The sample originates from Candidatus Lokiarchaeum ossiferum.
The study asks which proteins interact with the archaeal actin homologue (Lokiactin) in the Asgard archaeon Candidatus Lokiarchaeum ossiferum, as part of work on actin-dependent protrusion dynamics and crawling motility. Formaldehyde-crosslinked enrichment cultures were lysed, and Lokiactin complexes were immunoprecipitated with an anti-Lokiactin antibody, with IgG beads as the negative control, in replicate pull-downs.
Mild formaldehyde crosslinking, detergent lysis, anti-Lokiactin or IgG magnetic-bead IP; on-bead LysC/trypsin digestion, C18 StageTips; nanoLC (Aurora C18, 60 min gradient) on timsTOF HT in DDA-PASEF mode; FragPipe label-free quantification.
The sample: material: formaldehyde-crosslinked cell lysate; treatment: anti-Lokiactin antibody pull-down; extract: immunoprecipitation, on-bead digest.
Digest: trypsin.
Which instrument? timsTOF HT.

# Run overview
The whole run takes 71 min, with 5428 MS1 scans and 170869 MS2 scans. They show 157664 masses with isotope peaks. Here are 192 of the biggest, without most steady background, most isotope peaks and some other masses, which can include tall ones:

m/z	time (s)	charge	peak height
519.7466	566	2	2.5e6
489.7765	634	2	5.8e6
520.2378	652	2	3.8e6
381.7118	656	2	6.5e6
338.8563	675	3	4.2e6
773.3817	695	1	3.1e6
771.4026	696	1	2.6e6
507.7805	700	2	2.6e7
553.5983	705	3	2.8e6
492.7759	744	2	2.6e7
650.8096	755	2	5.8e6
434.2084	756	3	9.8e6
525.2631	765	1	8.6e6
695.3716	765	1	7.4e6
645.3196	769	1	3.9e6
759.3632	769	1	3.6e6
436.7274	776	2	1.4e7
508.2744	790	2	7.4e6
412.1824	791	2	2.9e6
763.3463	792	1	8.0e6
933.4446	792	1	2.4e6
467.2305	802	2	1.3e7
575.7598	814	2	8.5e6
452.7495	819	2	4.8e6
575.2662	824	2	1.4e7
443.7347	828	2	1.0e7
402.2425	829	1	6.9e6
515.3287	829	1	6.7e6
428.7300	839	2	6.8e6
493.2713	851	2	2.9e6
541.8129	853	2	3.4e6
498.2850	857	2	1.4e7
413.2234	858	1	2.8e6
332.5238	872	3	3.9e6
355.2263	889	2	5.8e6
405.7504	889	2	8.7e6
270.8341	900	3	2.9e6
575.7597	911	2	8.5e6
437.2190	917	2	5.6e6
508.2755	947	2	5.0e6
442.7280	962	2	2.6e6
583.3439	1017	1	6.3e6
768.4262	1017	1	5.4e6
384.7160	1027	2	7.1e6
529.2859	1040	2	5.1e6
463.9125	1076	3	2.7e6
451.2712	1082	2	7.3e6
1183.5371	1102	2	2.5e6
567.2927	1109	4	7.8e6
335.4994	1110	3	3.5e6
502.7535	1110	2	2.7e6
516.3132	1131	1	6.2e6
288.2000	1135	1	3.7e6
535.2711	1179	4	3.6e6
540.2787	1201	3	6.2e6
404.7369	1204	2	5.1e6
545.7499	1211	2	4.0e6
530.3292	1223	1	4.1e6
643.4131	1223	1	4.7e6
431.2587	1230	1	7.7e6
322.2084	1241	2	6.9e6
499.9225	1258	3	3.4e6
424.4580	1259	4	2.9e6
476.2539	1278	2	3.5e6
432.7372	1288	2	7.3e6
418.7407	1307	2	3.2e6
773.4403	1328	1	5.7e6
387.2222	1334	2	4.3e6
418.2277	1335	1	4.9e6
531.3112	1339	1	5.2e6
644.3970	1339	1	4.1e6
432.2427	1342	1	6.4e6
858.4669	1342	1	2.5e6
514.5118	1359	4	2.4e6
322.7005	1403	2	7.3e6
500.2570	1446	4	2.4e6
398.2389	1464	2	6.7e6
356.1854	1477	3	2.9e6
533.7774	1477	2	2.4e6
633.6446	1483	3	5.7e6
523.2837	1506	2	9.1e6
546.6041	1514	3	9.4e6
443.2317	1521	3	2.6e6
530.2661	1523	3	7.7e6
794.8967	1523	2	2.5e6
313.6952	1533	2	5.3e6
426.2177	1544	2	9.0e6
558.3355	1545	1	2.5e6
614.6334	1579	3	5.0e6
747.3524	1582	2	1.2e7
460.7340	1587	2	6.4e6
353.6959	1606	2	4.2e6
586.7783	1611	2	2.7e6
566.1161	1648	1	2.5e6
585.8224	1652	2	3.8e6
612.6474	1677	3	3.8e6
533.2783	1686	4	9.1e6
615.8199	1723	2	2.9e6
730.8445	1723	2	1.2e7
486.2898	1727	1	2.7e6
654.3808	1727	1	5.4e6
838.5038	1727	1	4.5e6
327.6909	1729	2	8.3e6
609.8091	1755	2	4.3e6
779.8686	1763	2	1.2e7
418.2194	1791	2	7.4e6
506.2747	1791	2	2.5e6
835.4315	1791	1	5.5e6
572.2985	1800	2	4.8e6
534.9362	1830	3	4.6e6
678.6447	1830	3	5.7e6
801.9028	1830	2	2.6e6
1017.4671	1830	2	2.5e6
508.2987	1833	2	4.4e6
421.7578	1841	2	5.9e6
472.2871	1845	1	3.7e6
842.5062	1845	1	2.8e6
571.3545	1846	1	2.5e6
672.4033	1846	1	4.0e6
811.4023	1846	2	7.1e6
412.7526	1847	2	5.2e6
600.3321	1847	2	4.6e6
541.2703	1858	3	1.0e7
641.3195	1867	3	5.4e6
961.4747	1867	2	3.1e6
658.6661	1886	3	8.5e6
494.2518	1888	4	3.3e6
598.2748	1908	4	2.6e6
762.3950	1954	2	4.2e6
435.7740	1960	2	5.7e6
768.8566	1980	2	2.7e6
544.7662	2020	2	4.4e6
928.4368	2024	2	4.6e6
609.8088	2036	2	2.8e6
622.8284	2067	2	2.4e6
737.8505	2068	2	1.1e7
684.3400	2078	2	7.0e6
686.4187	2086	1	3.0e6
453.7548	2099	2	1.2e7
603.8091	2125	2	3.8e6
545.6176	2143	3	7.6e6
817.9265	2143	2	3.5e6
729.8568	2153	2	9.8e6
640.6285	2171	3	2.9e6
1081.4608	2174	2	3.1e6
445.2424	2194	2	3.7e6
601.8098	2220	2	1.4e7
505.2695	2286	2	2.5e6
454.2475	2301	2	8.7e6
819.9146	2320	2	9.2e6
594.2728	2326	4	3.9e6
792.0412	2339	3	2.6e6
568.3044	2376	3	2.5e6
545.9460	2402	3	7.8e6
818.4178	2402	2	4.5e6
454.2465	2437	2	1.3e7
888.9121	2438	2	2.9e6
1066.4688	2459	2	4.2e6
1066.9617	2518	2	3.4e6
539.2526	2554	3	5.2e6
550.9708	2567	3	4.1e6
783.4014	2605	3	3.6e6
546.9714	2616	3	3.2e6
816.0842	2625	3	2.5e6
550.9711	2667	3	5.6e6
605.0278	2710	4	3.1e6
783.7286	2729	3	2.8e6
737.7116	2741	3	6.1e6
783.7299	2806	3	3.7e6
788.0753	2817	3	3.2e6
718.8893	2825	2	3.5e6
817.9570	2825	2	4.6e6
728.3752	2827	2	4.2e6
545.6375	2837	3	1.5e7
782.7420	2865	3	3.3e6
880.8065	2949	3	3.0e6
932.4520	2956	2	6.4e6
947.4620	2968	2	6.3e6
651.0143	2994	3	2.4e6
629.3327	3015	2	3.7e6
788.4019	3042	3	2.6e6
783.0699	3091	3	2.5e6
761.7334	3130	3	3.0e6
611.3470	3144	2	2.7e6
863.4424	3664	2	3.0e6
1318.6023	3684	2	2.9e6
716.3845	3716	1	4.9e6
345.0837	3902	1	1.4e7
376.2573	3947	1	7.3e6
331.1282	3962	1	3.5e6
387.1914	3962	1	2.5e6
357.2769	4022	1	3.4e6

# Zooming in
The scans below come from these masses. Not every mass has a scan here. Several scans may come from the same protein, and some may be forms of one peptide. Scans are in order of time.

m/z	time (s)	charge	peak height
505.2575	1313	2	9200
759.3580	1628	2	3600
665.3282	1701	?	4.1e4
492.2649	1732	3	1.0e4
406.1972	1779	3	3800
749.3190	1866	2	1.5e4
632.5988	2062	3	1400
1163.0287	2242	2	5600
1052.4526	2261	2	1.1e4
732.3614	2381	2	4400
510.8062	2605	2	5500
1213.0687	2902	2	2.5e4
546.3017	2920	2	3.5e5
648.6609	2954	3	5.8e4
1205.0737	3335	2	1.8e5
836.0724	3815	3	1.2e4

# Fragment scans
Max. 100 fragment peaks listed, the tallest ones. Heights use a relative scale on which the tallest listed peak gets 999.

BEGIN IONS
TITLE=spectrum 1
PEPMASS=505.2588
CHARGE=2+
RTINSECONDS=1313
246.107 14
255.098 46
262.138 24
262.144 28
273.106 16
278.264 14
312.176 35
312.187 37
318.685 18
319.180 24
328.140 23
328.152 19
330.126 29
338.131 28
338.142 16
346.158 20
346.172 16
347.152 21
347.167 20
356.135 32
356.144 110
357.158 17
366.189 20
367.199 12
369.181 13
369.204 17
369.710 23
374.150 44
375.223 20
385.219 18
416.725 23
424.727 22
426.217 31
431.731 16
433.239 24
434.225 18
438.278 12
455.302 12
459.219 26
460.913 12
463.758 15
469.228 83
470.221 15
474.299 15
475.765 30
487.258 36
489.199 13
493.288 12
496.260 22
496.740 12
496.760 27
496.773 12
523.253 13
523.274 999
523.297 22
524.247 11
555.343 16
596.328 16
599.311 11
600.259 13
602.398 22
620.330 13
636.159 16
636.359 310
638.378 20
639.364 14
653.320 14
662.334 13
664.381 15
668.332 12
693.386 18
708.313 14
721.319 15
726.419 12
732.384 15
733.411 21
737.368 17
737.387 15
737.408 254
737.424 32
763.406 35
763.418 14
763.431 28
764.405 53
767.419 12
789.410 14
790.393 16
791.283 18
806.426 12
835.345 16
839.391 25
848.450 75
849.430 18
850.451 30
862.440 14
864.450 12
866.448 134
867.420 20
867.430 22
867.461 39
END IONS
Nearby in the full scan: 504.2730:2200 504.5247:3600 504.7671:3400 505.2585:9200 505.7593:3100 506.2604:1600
Fragment annotation: 312.176 -> y2 +HR, 426.217 -> y3 +N, 523.274 -> y4 +P, 262.138 -> y4²⁺, 636.359 -> y5 +L, 318.685 -> y5²⁺, 737.408 -> y6 +T, 369.204 -> y6²⁺, 866.448 -> y7 +E, 273.106 -> b2 +[Acetyl]-TE, 374.150 -> b3 +T, 848.450 -> y7-H2O, 849.430 -> y7-NH3, 424.727 -> y7-H2O²⁺, 255.098 -> b2-H2O, 356.144 -> b3-H2O, 469.228 -> b4-H2O, 346.158 -> a3, 496.260 -> precursor-H2O²⁺, 496.740 -> precursor-NH3²⁺, 496.760 -> precursor-H2O²⁺ M+1
Interpretation: [Acetyl]-TETLPNHR [very strong, 99%]
Protein: Vitamin B12 import ATP-binding protein BtuD (NEF87_000119, A0ABY6HMN1)

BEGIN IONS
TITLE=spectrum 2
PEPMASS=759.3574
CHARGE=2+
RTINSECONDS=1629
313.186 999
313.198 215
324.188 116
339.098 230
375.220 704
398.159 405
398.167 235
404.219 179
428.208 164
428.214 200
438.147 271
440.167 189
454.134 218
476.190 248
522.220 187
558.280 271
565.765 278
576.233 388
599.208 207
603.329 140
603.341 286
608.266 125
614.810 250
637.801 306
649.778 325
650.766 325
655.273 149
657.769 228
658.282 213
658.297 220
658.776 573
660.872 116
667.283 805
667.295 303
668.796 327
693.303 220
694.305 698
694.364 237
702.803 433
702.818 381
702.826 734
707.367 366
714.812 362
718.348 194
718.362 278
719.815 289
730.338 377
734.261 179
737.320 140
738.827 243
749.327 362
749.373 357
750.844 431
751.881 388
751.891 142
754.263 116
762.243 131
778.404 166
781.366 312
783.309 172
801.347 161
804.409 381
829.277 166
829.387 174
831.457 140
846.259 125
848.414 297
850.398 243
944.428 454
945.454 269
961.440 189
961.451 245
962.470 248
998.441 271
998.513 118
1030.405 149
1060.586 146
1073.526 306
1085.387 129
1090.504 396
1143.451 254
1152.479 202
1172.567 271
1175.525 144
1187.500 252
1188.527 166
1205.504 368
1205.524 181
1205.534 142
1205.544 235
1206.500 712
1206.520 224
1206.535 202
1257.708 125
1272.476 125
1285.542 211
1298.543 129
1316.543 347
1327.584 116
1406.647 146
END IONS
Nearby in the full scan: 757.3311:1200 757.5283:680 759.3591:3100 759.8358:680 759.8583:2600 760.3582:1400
Fragment annotation: 375.220 -> y3 +EVK, 603.341 -> y5 +DI, 718.362 -> y6 +D, 961.451 -> y8 +NE, 1090.504 -> y9 +E, 1205.524 -> y10 +D, 667.295 -> y11²⁺ +Q, 702.803 -> y12²⁺ +A, 313.186 -> b3 +LAQ, 428.214 -> b4 +D, 1030.405 -> b9, 829.387 -> y7-H2O, 944.428 -> y8-NH3, 1187.500 -> y10-H2O, 1316.543 -> y11-NH3, 658.282 -> y11-H2O²⁺, 658.776 -> y11-NH3²⁺, 694.305 -> y12-NH3²⁺, 783.309 -> b7-NH3, 750.844 -> precursor-NH3²⁺
Interpretation: LAQDENEDDIEVK [very strong, 99%]
Protein: Vitamin B12 import ATP-binding protein BtuD (NEF87_000119, A0ABY6HMN1)

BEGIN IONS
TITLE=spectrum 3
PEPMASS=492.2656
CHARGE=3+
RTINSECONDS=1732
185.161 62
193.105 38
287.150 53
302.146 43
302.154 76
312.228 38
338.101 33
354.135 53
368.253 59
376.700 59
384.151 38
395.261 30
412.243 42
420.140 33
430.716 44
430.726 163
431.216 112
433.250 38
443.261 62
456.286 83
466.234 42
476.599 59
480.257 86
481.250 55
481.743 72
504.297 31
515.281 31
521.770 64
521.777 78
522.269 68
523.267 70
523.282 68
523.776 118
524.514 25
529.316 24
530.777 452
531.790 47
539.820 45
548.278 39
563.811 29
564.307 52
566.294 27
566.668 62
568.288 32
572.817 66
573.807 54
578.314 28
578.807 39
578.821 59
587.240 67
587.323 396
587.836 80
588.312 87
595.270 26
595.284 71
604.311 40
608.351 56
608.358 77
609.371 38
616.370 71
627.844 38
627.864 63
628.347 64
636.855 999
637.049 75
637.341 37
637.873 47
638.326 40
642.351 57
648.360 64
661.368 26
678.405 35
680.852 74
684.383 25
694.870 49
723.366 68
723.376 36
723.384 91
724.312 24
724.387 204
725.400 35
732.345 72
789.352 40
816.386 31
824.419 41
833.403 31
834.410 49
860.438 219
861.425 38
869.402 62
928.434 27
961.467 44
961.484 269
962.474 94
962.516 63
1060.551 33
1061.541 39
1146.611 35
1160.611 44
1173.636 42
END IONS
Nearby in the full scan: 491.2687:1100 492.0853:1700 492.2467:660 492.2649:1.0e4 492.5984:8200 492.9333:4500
Fragment annotation: 608.351 -> y5, 723.376 -> y6 +D, 860.438 -> y7 +H, 430.726 -> y7²⁺, 961.484 -> y8 +T, 481.250 -> y8²⁺, 1060.551 -> y9 +V, 530.777 -> y9²⁺, 1173.636 -> y10 +I, 587.323 -> y10²⁺, 636.855 -> y11²⁺ +V, 302.154 -> b3 +AMV, 433.250 -> y3-NH3, 504.297 -> y4-NH3, 521.777 -> y9-H2O²⁺, 522.269 -> y9-NH3²⁺, 578.314 -> y10-H2O²⁺, 578.807 -> y10-NH3²⁺, 627.844 -> y11-H2O²⁺, 628.347 -> y11-NH3²⁺, 312.228 -> int VIV
Interpretation: AMVIVTHDSAFRK [very strong, 99%]
Protein: Vitamin B12 import ATP-binding protein BtuD (NEF87_000119, A0ABY6HMN1)

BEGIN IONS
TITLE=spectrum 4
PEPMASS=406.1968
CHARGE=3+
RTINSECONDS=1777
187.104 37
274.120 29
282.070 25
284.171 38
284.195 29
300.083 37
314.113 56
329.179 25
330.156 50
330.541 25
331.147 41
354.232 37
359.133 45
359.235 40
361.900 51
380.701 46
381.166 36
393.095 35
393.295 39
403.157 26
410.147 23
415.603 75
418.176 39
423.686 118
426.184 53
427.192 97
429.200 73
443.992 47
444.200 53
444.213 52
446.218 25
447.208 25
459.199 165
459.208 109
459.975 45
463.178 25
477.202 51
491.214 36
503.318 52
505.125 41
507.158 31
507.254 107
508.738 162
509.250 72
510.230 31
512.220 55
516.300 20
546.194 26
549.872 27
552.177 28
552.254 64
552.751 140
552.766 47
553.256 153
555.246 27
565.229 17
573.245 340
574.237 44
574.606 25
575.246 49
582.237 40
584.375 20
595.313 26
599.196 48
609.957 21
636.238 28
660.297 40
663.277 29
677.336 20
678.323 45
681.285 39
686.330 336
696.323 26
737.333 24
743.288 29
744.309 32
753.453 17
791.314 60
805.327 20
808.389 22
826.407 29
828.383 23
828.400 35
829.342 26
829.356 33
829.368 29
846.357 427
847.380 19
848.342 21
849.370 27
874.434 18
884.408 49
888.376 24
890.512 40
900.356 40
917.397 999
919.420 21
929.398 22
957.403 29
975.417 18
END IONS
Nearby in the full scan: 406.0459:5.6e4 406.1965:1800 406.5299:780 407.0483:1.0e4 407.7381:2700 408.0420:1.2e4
Fragment annotation: 284.171 -> y2 +HK, 444.200 -> y3 +C[Carbamidomethyl], 573.245 -> y4 +E, 686.330 -> y5 +L, 846.357 -> y6 +C[Carbamidomethyl], 423.686 -> y6²⁺, 917.397 -> y7 +A, 459.199 -> y7²⁺, 508.738 -> y8²⁺ +V, 552.254 -> y9²⁺ +S, 829.342 -> y6-NH3, 900.356 -> y7-NH3, 274.120 -> int C[Carbamidomethyl]L, 418.176 -> int SVAC[Carbamidomethyl]
Interpretation: ISVAC[Carbamidomethyl]LEC[Carbamidomethyl]HK [very strong, 99%]
Protein: Vitamin B12 import ATP-binding protein BtuD (NEF87_000119, A0ABY6HMN1)

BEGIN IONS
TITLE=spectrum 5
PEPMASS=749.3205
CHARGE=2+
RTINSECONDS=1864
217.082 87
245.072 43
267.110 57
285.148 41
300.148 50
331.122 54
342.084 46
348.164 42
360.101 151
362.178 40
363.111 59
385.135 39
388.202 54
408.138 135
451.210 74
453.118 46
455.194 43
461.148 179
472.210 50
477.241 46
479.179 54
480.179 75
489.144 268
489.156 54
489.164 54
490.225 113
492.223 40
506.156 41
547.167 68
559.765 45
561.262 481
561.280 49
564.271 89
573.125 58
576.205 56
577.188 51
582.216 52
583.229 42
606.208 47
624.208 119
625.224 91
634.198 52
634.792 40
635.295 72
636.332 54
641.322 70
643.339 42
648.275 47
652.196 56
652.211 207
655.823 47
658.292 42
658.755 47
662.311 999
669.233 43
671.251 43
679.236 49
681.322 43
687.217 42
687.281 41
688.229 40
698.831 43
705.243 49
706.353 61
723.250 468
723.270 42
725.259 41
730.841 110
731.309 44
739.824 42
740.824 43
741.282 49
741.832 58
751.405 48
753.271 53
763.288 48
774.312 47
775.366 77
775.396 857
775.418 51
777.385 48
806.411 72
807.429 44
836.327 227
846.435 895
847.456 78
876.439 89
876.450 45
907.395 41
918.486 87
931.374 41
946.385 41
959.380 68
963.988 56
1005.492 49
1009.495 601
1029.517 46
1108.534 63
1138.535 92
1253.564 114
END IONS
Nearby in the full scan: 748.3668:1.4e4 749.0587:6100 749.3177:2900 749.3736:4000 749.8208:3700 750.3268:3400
Fragment annotation: 490.225 -> y4, 561.262 -> y5 +A, 662.311 -> y6 +T, 775.396 -> y7 +L, 388.202 -> y7²⁺, 846.435 -> y8 +A, 1009.495 -> y9 +Y, 1138.535 -> y10 +E, 1253.564 -> y11 +D, 245.072 -> b2 +DE, 360.101 -> b3 +D, 489.144 -> b4 +E, 652.211 -> b5 +Y, 723.250 -> b6 +A, 836.327 -> b7 +L, 472.210 -> y4-H2O, 634.198 -> b5-H2O, 705.243 -> b6-H2O, 217.082 -> a2, 461.148 -> a4, 408.138 -> int DEY, 479.179 -> int DEYA
Interpretation: DEDEYALTAEGER [very strong, 99%]
Protein: DZANK-type domain-containing protein (NEF87_000704, A0ABY6HPD2)

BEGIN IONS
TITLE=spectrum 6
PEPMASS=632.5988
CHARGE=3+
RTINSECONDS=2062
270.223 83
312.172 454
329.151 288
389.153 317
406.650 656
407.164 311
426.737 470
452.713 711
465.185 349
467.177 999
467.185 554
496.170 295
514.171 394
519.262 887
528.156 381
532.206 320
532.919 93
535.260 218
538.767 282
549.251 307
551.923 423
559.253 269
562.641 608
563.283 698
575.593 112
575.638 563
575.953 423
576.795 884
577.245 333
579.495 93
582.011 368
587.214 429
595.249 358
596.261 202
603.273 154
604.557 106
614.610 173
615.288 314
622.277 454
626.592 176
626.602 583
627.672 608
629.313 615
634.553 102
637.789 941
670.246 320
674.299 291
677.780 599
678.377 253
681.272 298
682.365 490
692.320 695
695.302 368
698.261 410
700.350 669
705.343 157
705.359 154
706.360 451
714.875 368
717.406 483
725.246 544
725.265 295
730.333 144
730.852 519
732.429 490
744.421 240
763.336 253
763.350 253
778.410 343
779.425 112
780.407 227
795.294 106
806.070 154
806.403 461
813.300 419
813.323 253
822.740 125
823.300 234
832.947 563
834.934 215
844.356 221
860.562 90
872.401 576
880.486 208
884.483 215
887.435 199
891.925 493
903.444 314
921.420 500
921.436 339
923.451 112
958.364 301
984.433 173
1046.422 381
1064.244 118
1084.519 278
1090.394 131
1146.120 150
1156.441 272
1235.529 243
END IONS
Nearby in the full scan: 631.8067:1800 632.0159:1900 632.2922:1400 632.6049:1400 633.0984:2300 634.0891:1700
Fragment annotation: 535.260 -> y4, 705.359 -> y6 +GL, 806.403 -> y7 +T, 921.436 -> y8 +D, 1084.519 -> y9 +Y, 514.171 -> b4, 725.265 -> b7 +PGG, 406.650 -> b8²⁺ +S, 1090.394 -> b10 +YD, 681.272 -> b13²⁺ +TGL, 452.713 -> y8-NH3²⁺, 496.170 -> b4-H2O, 587.214 -> b11-H2O²⁺, 626.602 -> precursor-H2O³⁺
Interpretation: DHC[Carbamidomethyl]TPGGSYDTGLDLC[Carbamidomethyl]K [strong, 90%]
Protein: Lysine--tRNA ligase (lysS, A0ABY6HSF0)

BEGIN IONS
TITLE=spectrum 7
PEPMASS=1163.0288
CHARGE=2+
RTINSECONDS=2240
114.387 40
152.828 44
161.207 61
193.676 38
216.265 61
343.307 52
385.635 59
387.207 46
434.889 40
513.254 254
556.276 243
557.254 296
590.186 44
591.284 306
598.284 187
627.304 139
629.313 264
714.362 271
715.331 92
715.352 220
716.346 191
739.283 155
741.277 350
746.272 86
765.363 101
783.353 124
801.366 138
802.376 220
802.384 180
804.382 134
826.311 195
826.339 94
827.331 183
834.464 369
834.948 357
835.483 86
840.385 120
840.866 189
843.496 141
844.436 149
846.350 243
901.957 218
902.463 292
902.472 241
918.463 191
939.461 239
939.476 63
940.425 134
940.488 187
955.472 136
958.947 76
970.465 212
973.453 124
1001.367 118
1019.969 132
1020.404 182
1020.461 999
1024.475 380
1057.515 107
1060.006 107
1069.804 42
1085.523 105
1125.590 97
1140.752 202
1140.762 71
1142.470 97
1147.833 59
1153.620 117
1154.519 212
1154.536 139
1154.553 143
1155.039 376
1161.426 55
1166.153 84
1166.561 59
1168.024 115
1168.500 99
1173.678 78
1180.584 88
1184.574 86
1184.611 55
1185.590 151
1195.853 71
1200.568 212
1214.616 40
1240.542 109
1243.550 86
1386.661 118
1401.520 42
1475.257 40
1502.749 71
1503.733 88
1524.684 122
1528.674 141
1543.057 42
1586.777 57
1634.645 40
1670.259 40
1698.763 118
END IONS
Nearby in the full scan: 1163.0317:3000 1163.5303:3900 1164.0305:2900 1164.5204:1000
Fragment annotation: 739.283 -> y6, 826.311 -> y7 +S, 1240.542 -> y11, 1524.684 -> y15, 1698.763 -> y17 +SS, 1019.969 -> y21²⁺, 556.276 -> b7, 627.304 -> b8 +A, 801.366 -> b10 +SS, 1085.523 -> b14, 1184.574 -> b15 +V, 1386.661 -> b17 +SD, 1586.777 -> b19 +LS, 840.866 -> y17-H2O²⁺, 783.353 -> b10-H2O, 840.385 -> b11-H2O, 1166.561 -> b15-H2O, 1154.519 -> precursor-NH3²⁺
Interpretation: GGTAPTAASSGGGIVSDLSC[Carbamidomethyl]QSC[Carbamidomethyl]GK [strong, 90%]
Protein: DZANK-type domain-containing protein (NEF87_000704, A0ABY6HPD2)

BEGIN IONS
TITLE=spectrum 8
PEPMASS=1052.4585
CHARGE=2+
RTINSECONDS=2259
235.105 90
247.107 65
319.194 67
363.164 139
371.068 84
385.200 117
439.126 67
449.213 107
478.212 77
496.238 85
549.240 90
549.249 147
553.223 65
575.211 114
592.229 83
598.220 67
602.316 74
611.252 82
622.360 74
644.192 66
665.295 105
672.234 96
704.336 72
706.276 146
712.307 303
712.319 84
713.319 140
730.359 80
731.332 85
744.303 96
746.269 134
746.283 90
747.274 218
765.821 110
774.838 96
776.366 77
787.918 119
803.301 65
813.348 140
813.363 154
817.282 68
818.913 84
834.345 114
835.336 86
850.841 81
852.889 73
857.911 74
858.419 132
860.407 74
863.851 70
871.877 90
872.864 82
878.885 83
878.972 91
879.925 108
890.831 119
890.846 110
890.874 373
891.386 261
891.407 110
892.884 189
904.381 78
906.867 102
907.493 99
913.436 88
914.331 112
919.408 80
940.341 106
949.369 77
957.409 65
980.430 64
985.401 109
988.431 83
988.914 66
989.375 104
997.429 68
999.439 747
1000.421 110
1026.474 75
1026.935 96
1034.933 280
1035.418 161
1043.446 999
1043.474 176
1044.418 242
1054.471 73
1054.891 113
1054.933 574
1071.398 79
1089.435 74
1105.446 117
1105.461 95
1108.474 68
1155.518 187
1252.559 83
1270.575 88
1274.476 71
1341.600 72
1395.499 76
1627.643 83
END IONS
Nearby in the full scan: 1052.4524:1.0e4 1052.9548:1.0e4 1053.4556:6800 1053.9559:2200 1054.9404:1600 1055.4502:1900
Fragment annotation: 319.194 -> y3 +ATK, 549.249 -> y5 +DD, 712.319 -> y6 +Y, 813.363 -> y7 +T, 999.439 -> y8 +W, 1155.518 -> y10 +GV, 1270.575 -> y11 +D, 1341.600 -> y12 +A, 988.431 -> y18²⁺, 363.164 -> b3 +QYA, 592.229 -> b5 +ND, 706.276 -> b6 +N, 834.345 -> b8 +GA, 949.369 -> b9 +D, 1105.461 -> b11 +GV, 1252.559 -> y11-H2O, 575.211 -> b5-NH3, 746.269 -> b7-NH3, 989.375 -> b10-NH3, 1043.446 -> precursor-H2O²⁺
Interpretation: QYANDNGADGVWTYDDATK [moderate, 75%]

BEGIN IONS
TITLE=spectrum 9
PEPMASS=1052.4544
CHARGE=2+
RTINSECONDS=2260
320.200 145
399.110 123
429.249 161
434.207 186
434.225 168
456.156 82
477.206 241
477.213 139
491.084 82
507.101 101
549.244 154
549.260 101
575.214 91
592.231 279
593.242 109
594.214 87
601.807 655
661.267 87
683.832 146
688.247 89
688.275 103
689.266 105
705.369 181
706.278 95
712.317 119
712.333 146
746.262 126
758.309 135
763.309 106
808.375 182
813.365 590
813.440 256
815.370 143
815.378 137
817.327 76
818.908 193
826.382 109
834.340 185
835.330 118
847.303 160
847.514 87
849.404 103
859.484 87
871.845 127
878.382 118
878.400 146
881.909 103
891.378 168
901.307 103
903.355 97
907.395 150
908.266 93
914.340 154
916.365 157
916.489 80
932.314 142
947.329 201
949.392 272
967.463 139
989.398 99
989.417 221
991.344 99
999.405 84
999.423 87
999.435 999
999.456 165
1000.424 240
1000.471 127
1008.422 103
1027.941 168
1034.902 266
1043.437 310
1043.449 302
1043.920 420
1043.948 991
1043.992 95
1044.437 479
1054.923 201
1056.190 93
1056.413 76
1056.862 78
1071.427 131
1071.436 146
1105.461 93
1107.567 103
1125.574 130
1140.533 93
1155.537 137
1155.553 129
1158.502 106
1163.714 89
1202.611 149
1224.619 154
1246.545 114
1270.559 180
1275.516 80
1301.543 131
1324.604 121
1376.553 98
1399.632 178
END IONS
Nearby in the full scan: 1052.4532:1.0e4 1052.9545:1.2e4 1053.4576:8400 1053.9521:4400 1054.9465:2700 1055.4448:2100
Fragment annotation: 434.225 -> y4, 549.244 -> y5 +D, 712.317 -> y6 +Y, 813.365 -> y7 +T, 999.435 -> y8 +W, 1155.537 -> y10 +GV, 1270.559 -> y11 +D, 477.206 -> b4, 592.231 -> b5 +D, 706.278 -> b6 +N, 763.309 -> b7 +G, 834.340 -> b8 +A, 1105.461 -> b11 +DGV, 575.214 -> b5-NH3, 688.275 -> b6-H2O, 689.266 -> b6-NH3, 746.262 -> b7-NH3, 817.327 -> b8-NH3, 1043.437 -> precursor-H2O²⁺, 1043.948 -> precursor-NH3²⁺
Interpretation: QYANDNGADGVWTYDDATK [moderate, 75%]

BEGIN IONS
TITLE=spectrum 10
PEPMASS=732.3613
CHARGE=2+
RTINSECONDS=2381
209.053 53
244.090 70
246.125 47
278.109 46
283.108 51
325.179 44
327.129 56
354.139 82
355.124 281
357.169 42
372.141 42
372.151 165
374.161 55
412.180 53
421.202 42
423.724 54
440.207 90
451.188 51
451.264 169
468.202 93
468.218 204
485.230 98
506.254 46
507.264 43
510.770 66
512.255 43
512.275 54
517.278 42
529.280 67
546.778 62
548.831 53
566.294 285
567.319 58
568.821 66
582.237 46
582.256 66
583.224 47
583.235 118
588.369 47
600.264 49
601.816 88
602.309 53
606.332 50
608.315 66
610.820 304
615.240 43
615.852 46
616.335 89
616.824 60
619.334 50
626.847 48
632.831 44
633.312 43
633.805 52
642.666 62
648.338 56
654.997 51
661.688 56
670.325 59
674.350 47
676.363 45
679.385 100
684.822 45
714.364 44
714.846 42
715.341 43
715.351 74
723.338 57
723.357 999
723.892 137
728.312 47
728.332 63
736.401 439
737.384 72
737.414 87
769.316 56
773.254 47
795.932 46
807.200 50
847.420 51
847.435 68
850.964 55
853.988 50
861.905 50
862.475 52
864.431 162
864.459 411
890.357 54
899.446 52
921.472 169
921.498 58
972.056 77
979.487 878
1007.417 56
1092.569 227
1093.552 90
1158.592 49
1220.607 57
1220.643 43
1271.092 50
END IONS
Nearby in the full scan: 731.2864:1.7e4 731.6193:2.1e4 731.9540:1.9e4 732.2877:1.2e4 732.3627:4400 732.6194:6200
Fragment annotation: 451.264 -> y3 +YIR, 566.294 -> y4 +D, 679.385 -> y5 +I, 736.401 -> y6 +G, 864.459 -> y7 +Q, 979.487 -> y8 +D, 1092.569 -> y9 +I, 546.778 -> y9²⁺, 1220.643 -> y10 +Q, 610.820 -> y10²⁺, 244.090 -> b2 +QD, 372.151 -> b3 +Q, 485.230 -> b4 +I, 600.264 -> b5 +D, 728.312 -> b6 +Q, 847.435 -> y7-NH3, 423.724 -> y7-H2O²⁺, 601.816 -> y10-H2O²⁺, 602.309 -> y10-NH3²⁺, 354.139 -> b3-H2O, 355.124 -> b3-NH3, 468.202 -> b4-NH3, 582.256 -> b5-H2O, 583.235 -> b5-NH3, 723.357 -> precursor-H2O²⁺
Interpretation: QDQIDQGIDYIR [very strong, 99%]
Protein: L-lysine 2,3-aminomutase (NEF87_002590, A0ABY6HS13)

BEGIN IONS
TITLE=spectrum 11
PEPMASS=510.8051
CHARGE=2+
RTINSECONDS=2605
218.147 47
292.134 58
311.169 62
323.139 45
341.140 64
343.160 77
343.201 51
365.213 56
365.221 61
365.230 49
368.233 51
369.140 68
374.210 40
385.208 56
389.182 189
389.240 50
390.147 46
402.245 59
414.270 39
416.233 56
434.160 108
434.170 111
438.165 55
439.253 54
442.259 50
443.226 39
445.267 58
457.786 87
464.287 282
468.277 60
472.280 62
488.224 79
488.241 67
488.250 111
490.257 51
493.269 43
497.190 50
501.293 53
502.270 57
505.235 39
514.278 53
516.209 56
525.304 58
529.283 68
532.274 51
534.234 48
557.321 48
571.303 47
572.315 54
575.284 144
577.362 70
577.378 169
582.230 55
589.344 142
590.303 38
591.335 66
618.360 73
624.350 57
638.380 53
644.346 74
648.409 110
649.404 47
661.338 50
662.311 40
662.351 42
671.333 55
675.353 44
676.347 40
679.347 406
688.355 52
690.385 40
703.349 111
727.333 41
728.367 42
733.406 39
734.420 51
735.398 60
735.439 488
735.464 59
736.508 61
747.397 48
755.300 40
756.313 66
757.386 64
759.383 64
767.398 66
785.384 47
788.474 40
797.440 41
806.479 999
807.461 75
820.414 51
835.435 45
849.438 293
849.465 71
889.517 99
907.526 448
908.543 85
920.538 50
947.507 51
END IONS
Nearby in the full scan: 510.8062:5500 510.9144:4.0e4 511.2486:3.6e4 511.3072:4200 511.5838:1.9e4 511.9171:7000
Fragment annotation: 218.147 -> y2 +AK, 365.221 -> y3 +F, 464.287 -> y4 +V, 577.378 -> y5 +L, 648.409 -> y6 +A, 735.439 -> y7 +S, 806.479 -> y8 +A, 907.526 -> y9 +T, 557.321 -> b6, 788.474 -> y8-H2O, 889.517 -> y9-H2O, 445.267 -> y9-H2O²⁺, 638.380 -> b7-H2O
Interpretation: LTASALVFAK [very strong, 99%]
Protein: DNA-binding protein HMt-2 (NEF87_003444, A0ABY6HXH5)

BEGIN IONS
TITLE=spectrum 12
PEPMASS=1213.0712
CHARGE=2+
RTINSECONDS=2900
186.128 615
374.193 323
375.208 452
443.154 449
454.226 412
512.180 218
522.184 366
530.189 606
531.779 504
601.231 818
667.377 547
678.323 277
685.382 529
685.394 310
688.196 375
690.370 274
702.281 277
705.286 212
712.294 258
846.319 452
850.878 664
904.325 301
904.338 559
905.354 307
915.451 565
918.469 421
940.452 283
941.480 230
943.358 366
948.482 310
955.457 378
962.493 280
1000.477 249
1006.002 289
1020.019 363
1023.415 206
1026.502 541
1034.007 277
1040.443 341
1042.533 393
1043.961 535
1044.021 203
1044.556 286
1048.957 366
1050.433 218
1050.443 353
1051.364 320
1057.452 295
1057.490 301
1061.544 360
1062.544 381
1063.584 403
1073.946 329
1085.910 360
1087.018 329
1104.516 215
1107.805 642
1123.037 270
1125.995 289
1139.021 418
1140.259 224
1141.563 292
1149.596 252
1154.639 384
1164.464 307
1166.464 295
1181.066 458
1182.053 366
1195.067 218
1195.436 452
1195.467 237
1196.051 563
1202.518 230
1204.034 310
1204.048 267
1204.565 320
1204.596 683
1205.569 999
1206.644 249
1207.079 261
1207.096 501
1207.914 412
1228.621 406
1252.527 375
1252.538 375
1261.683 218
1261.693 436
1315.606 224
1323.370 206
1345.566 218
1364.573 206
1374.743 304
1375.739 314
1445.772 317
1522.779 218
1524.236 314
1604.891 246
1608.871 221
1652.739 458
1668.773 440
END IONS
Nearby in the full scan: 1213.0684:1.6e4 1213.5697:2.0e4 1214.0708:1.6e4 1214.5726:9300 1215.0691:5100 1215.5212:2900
Fragment annotation: 443.154 -> y3 +TC[Carbamidomethyl]Y, 530.189 -> y4 +S, 601.231 -> y5 +A, 702.281 -> y6 +T, 904.338 -> y8 +SD, 1051.364 -> y9 +M[Oxidation], 1164.464 -> y10 +I, 1364.573 -> y12 +SL, 685.382 -> b7, 962.493 -> b9 +YN, 1061.544 -> b10 +V, 1261.683 -> b12 +SL, 1374.743 -> b13 +I, 948.482 -> b18²⁺, 1042.533 -> b20²⁺ +ST, 512.180 -> y4-H2O, 454.226 -> b5-NH3, 667.377 -> b7-H2O, 1044.556 -> b10-NH3, 1034.007 -> b20-NH3²⁺, 1181.066 -> precursor-CH4SO²⁺, 1204.048 -> precursor-H2O²⁺, 1204.565 -> precursor-NH3²⁺, 1062.544 -> b10 M+1, 1375.739 -> b13 M+1
Interpretation: STGKPTLYNVSLIM[Oxidation]SDTASTC[Carbamidomethyl]Y [very strong, 99%]

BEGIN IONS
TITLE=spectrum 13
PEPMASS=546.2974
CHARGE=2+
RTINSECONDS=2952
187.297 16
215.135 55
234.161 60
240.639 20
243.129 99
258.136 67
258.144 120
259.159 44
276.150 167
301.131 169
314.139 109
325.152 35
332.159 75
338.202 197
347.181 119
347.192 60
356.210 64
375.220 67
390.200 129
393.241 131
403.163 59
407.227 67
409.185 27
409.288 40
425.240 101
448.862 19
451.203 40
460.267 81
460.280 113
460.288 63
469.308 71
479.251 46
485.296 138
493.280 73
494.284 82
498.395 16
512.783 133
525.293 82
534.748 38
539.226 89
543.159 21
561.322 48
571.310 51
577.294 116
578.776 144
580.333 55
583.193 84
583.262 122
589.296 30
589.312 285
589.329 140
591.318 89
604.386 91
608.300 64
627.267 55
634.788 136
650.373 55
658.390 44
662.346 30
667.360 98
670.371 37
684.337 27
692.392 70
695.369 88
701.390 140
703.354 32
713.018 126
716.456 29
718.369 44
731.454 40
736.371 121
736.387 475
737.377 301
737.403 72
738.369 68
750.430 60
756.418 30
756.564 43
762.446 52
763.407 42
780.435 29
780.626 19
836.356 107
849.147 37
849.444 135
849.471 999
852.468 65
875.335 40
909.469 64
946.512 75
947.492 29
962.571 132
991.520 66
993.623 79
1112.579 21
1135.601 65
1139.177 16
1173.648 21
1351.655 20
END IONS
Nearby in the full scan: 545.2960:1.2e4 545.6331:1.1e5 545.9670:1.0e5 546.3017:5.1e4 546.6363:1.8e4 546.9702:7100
Fragment annotation: 347.192 -> y3 +AEK, 460.280 -> y4 +L, 736.387 -> y6 +FE, 849.471 -> y7 +L, 425.240 -> y7²⁺, 258.144 -> y2-H2O, 571.310 -> y5-H2O, 390.200 -> int LFE
Interpretation: EILFELAEK [very strong, 99%]
Protein: Ferredoxin-type protein NapF (NEF87_004056, A0ABY6HW74)

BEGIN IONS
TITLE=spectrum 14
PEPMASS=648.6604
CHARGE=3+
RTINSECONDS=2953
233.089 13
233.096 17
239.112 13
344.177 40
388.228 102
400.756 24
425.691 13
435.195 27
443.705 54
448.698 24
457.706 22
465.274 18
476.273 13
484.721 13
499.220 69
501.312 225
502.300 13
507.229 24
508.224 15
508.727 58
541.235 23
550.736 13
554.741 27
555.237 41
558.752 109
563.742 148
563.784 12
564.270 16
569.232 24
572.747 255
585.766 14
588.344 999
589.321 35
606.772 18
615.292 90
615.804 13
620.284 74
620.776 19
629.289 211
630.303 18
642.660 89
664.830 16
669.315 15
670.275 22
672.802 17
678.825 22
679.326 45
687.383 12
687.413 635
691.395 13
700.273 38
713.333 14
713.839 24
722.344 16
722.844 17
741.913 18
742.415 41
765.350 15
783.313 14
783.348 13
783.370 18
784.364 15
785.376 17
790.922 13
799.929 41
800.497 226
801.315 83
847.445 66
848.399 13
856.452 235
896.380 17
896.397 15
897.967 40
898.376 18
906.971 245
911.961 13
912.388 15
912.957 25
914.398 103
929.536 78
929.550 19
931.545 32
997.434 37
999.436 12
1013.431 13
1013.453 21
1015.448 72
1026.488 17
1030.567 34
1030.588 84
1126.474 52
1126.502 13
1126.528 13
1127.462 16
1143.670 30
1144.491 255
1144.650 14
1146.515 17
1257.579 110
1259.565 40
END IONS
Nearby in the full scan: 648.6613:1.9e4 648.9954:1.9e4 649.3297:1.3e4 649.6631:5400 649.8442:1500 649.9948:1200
Fragment annotation: none
Interpretation: unassigned

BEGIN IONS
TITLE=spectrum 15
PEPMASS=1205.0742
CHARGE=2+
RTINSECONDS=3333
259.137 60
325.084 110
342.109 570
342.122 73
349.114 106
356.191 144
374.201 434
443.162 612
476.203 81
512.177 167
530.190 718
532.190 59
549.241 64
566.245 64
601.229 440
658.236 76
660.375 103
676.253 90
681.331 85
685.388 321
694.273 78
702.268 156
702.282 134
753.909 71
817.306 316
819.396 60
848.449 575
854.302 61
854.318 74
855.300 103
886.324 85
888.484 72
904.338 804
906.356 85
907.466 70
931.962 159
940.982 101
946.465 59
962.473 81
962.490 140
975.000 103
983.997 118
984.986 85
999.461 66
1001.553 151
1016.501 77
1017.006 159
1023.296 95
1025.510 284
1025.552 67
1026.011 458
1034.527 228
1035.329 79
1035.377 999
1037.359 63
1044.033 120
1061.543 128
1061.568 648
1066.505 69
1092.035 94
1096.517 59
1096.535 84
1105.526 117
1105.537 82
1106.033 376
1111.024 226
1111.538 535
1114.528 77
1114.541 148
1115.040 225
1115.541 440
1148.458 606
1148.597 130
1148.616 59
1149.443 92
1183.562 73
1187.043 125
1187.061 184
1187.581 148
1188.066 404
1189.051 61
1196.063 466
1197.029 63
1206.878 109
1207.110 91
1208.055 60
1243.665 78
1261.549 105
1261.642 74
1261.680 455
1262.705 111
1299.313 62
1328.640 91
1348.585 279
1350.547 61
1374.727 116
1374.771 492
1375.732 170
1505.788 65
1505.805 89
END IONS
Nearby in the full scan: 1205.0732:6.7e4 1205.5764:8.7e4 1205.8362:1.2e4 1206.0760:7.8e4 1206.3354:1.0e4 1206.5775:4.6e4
Relative to scan 12, the neutral mass is about 15.99 Da lighter. Recurring here: that scan's b10, b12, b13, y3, y4, y5, y6 and y8. Moved by the same mass, divided by the ion's charge: scan 12's b20²⁺ to 1034.527, y9 to 1035.377, y10 to 1148.458, y12 to 1348.585.
Fragment annotation: 342.109 -> y2 +C[Carbamidomethyl]Y, 443.162 -> y3 +T, 530.190 -> y4 +S, 601.229 -> y5 +A, 702.282 -> y6 +T, 817.306 -> y7 +D, 904.338 -> y8 +S, 1035.377 -> y9 +M, 1148.458 -> y10 +I, 1261.549 -> y11 +L, 1348.585 -> y12 +S, 1111.024 -> y20²⁺, 374.201 -> b4, 685.388 -> b7 +PTL, 848.449 -> b8 +Y, 962.490 -> b9 +N, 1061.568 -> b10 +V, 1148.597 -> b11 +S, 1261.680 -> b12 +L, 1374.771 -> b13 +I, 1505.805 -> b14 +M, 983.997 -> b19²⁺, 1034.527 -> b20²⁺ +T, 1114.528 -> b21²⁺ +C[Carbamidomethyl], 512.177 -> y4-H2O, 886.324 -> y8-H2O, 356.191 -> b4-H2O, 1243.665 -> b12-H2O, 931.962 -> b18-NH3²⁺, 975.000 -> b19-H2O²⁺, 1025.510 -> b20-H2O²⁺, 1026.011 -> b20-NH3²⁺, 1105.526 -> b21-H2O²⁺, 1106.033 -> b21-NH3²⁺, 1196.063 -> precursor-H2O²⁺
Interpretation: STGKPTLYNVSLIMSDTASTC[Carbamidomethyl]Y [very strong, 99%]

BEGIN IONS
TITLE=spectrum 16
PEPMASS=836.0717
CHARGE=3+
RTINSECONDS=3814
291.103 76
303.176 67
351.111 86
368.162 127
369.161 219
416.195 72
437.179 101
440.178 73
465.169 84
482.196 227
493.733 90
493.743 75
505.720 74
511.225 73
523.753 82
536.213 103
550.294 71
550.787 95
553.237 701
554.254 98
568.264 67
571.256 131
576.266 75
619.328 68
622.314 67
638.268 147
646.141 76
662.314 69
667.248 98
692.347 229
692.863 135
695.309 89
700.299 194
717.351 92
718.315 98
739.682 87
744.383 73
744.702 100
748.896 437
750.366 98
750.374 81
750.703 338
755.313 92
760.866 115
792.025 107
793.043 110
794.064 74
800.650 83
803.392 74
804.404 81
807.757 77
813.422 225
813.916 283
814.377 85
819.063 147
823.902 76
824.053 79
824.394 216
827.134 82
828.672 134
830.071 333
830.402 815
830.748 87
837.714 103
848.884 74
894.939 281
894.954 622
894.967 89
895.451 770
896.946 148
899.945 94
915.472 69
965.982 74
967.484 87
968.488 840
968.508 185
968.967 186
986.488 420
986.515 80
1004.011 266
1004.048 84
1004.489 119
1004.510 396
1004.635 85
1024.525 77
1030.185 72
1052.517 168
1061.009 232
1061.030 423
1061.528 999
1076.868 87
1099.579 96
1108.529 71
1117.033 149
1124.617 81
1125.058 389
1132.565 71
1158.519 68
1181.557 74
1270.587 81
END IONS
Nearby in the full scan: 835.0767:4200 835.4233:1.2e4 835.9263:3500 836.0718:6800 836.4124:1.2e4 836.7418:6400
Fragment annotation: 303.176 -> y2 +QR, 662.314 -> y5 +TEE, 986.488 -> y8 +PNL, 493.743 -> y8²⁺, 1099.579 -> y9 +L, 550.294 -> y9²⁺, 692.347 -> y11²⁺ +FH, 748.896 -> y12²⁺ +I, 813.422 -> y13²⁺ +E, 894.954 -> y14²⁺ +Y, 968.488 -> y15²⁺ +F, 1004.011 -> y16²⁺ +A, 1061.030 -> y17²⁺ +N, 1125.058 -> y18²⁺ +Q, 750.374 -> y18³⁺, 571.256 -> b5, 718.315 -> b6 +F, 1270.587 -> b10, 760.866 -> b12²⁺ +HL, 804.404 -> y13-H2O²⁺, 1052.517 -> y17-NH3²⁺, 368.162 -> b3-H2O, 482.196 -> b4-H2O, 553.237 -> b5-H2O, 700.299 -> b6-H2O, 695.309 -> b11-H2O²⁺, 830.071 -> precursor-H2O³⁺, 830.402 -> precursor-NH3³⁺, 511.225 -> int AFYE, 895.451 -> y14²⁺ M+1, 1004.510 -> y16²⁺ M+1, 1061.528 -> y17²⁺ M+1
Interpretation: EQQNAFYEIFHLPNLTEEQR [moderate, 75%]

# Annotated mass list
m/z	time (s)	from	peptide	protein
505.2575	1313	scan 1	[Acetyl]-TETLPNHR	Vitamin B12 import ATP-binding protein BtuD (A0ABY6HMN1)
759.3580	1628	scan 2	LAQDENEDDIEVK	Vitamin B12 import ATP-binding protein BtuD (A0ABY6HMN1)
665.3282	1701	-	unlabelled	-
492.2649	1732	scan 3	AMVIVTHDSAFRK	Vitamin B12 import ATP-binding protein BtuD (A0ABY6HMN1)
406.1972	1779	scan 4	ISVAC[Carbamidomethyl]LEC[Carbamidomethyl]HK	Vitamin B12 import ATP-binding protein BtuD (A0ABY6HMN1)
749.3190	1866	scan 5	DEDEYALTAEGER	DZANK-type domain-containing protein (A0ABY6HPD2)
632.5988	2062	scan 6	DHC[Carbamidomethyl]TPGGSYDTGLDLC[Carbamidomethyl]K	lysS
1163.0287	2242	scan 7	GGTAPTAASSGGGIVSDLSC[Carbamidomethyl]QSC[Carbamidomethyl]GK	DZANK-type domain-containing protein (A0ABY6HPD2)
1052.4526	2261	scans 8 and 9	QYANDNGADGVWTYDDATK (uncertain)	-
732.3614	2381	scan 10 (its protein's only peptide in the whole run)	QDQIDQGIDYIR	L-lysine 2,3-aminomutase (A0ABY6HS13) (rests on one peptide)
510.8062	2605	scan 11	LTASALVFAK	DNA-binding protein HMt-2 (A0ABY6HXH5)
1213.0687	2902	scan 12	STGKPTLYNVSLIM[Oxidation]SDTASTC[Carbamidomethyl]Y	-
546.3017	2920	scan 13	EILFELAEK	Ferredoxin-type protein NapF (A0ABY6HW74)
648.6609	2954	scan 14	unlabelled	-
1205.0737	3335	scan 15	STGKPTLYNVSLIMSDTASTC[Carbamidomethyl]Y	-
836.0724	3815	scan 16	EQQNAFYEIFHLPNLTEEQR (uncertain)	-

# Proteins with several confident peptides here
- Scans 1, 2, 3 and 4: 4 peptides of Vitamin B12 import ATP-binding protein BtuD (NEF87_000119, A0ABY6HMN1). These scans cover residues 2-9, 211-223, 243-255 and 319-328 of its 347 residues.
- Scans 5 and 7: 2 peptides of DZANK-type domain-containing protein (NEF87_000704, A0ABY6HPD2). These scans cover residues 66-78 and 187-211 of its 252 residues.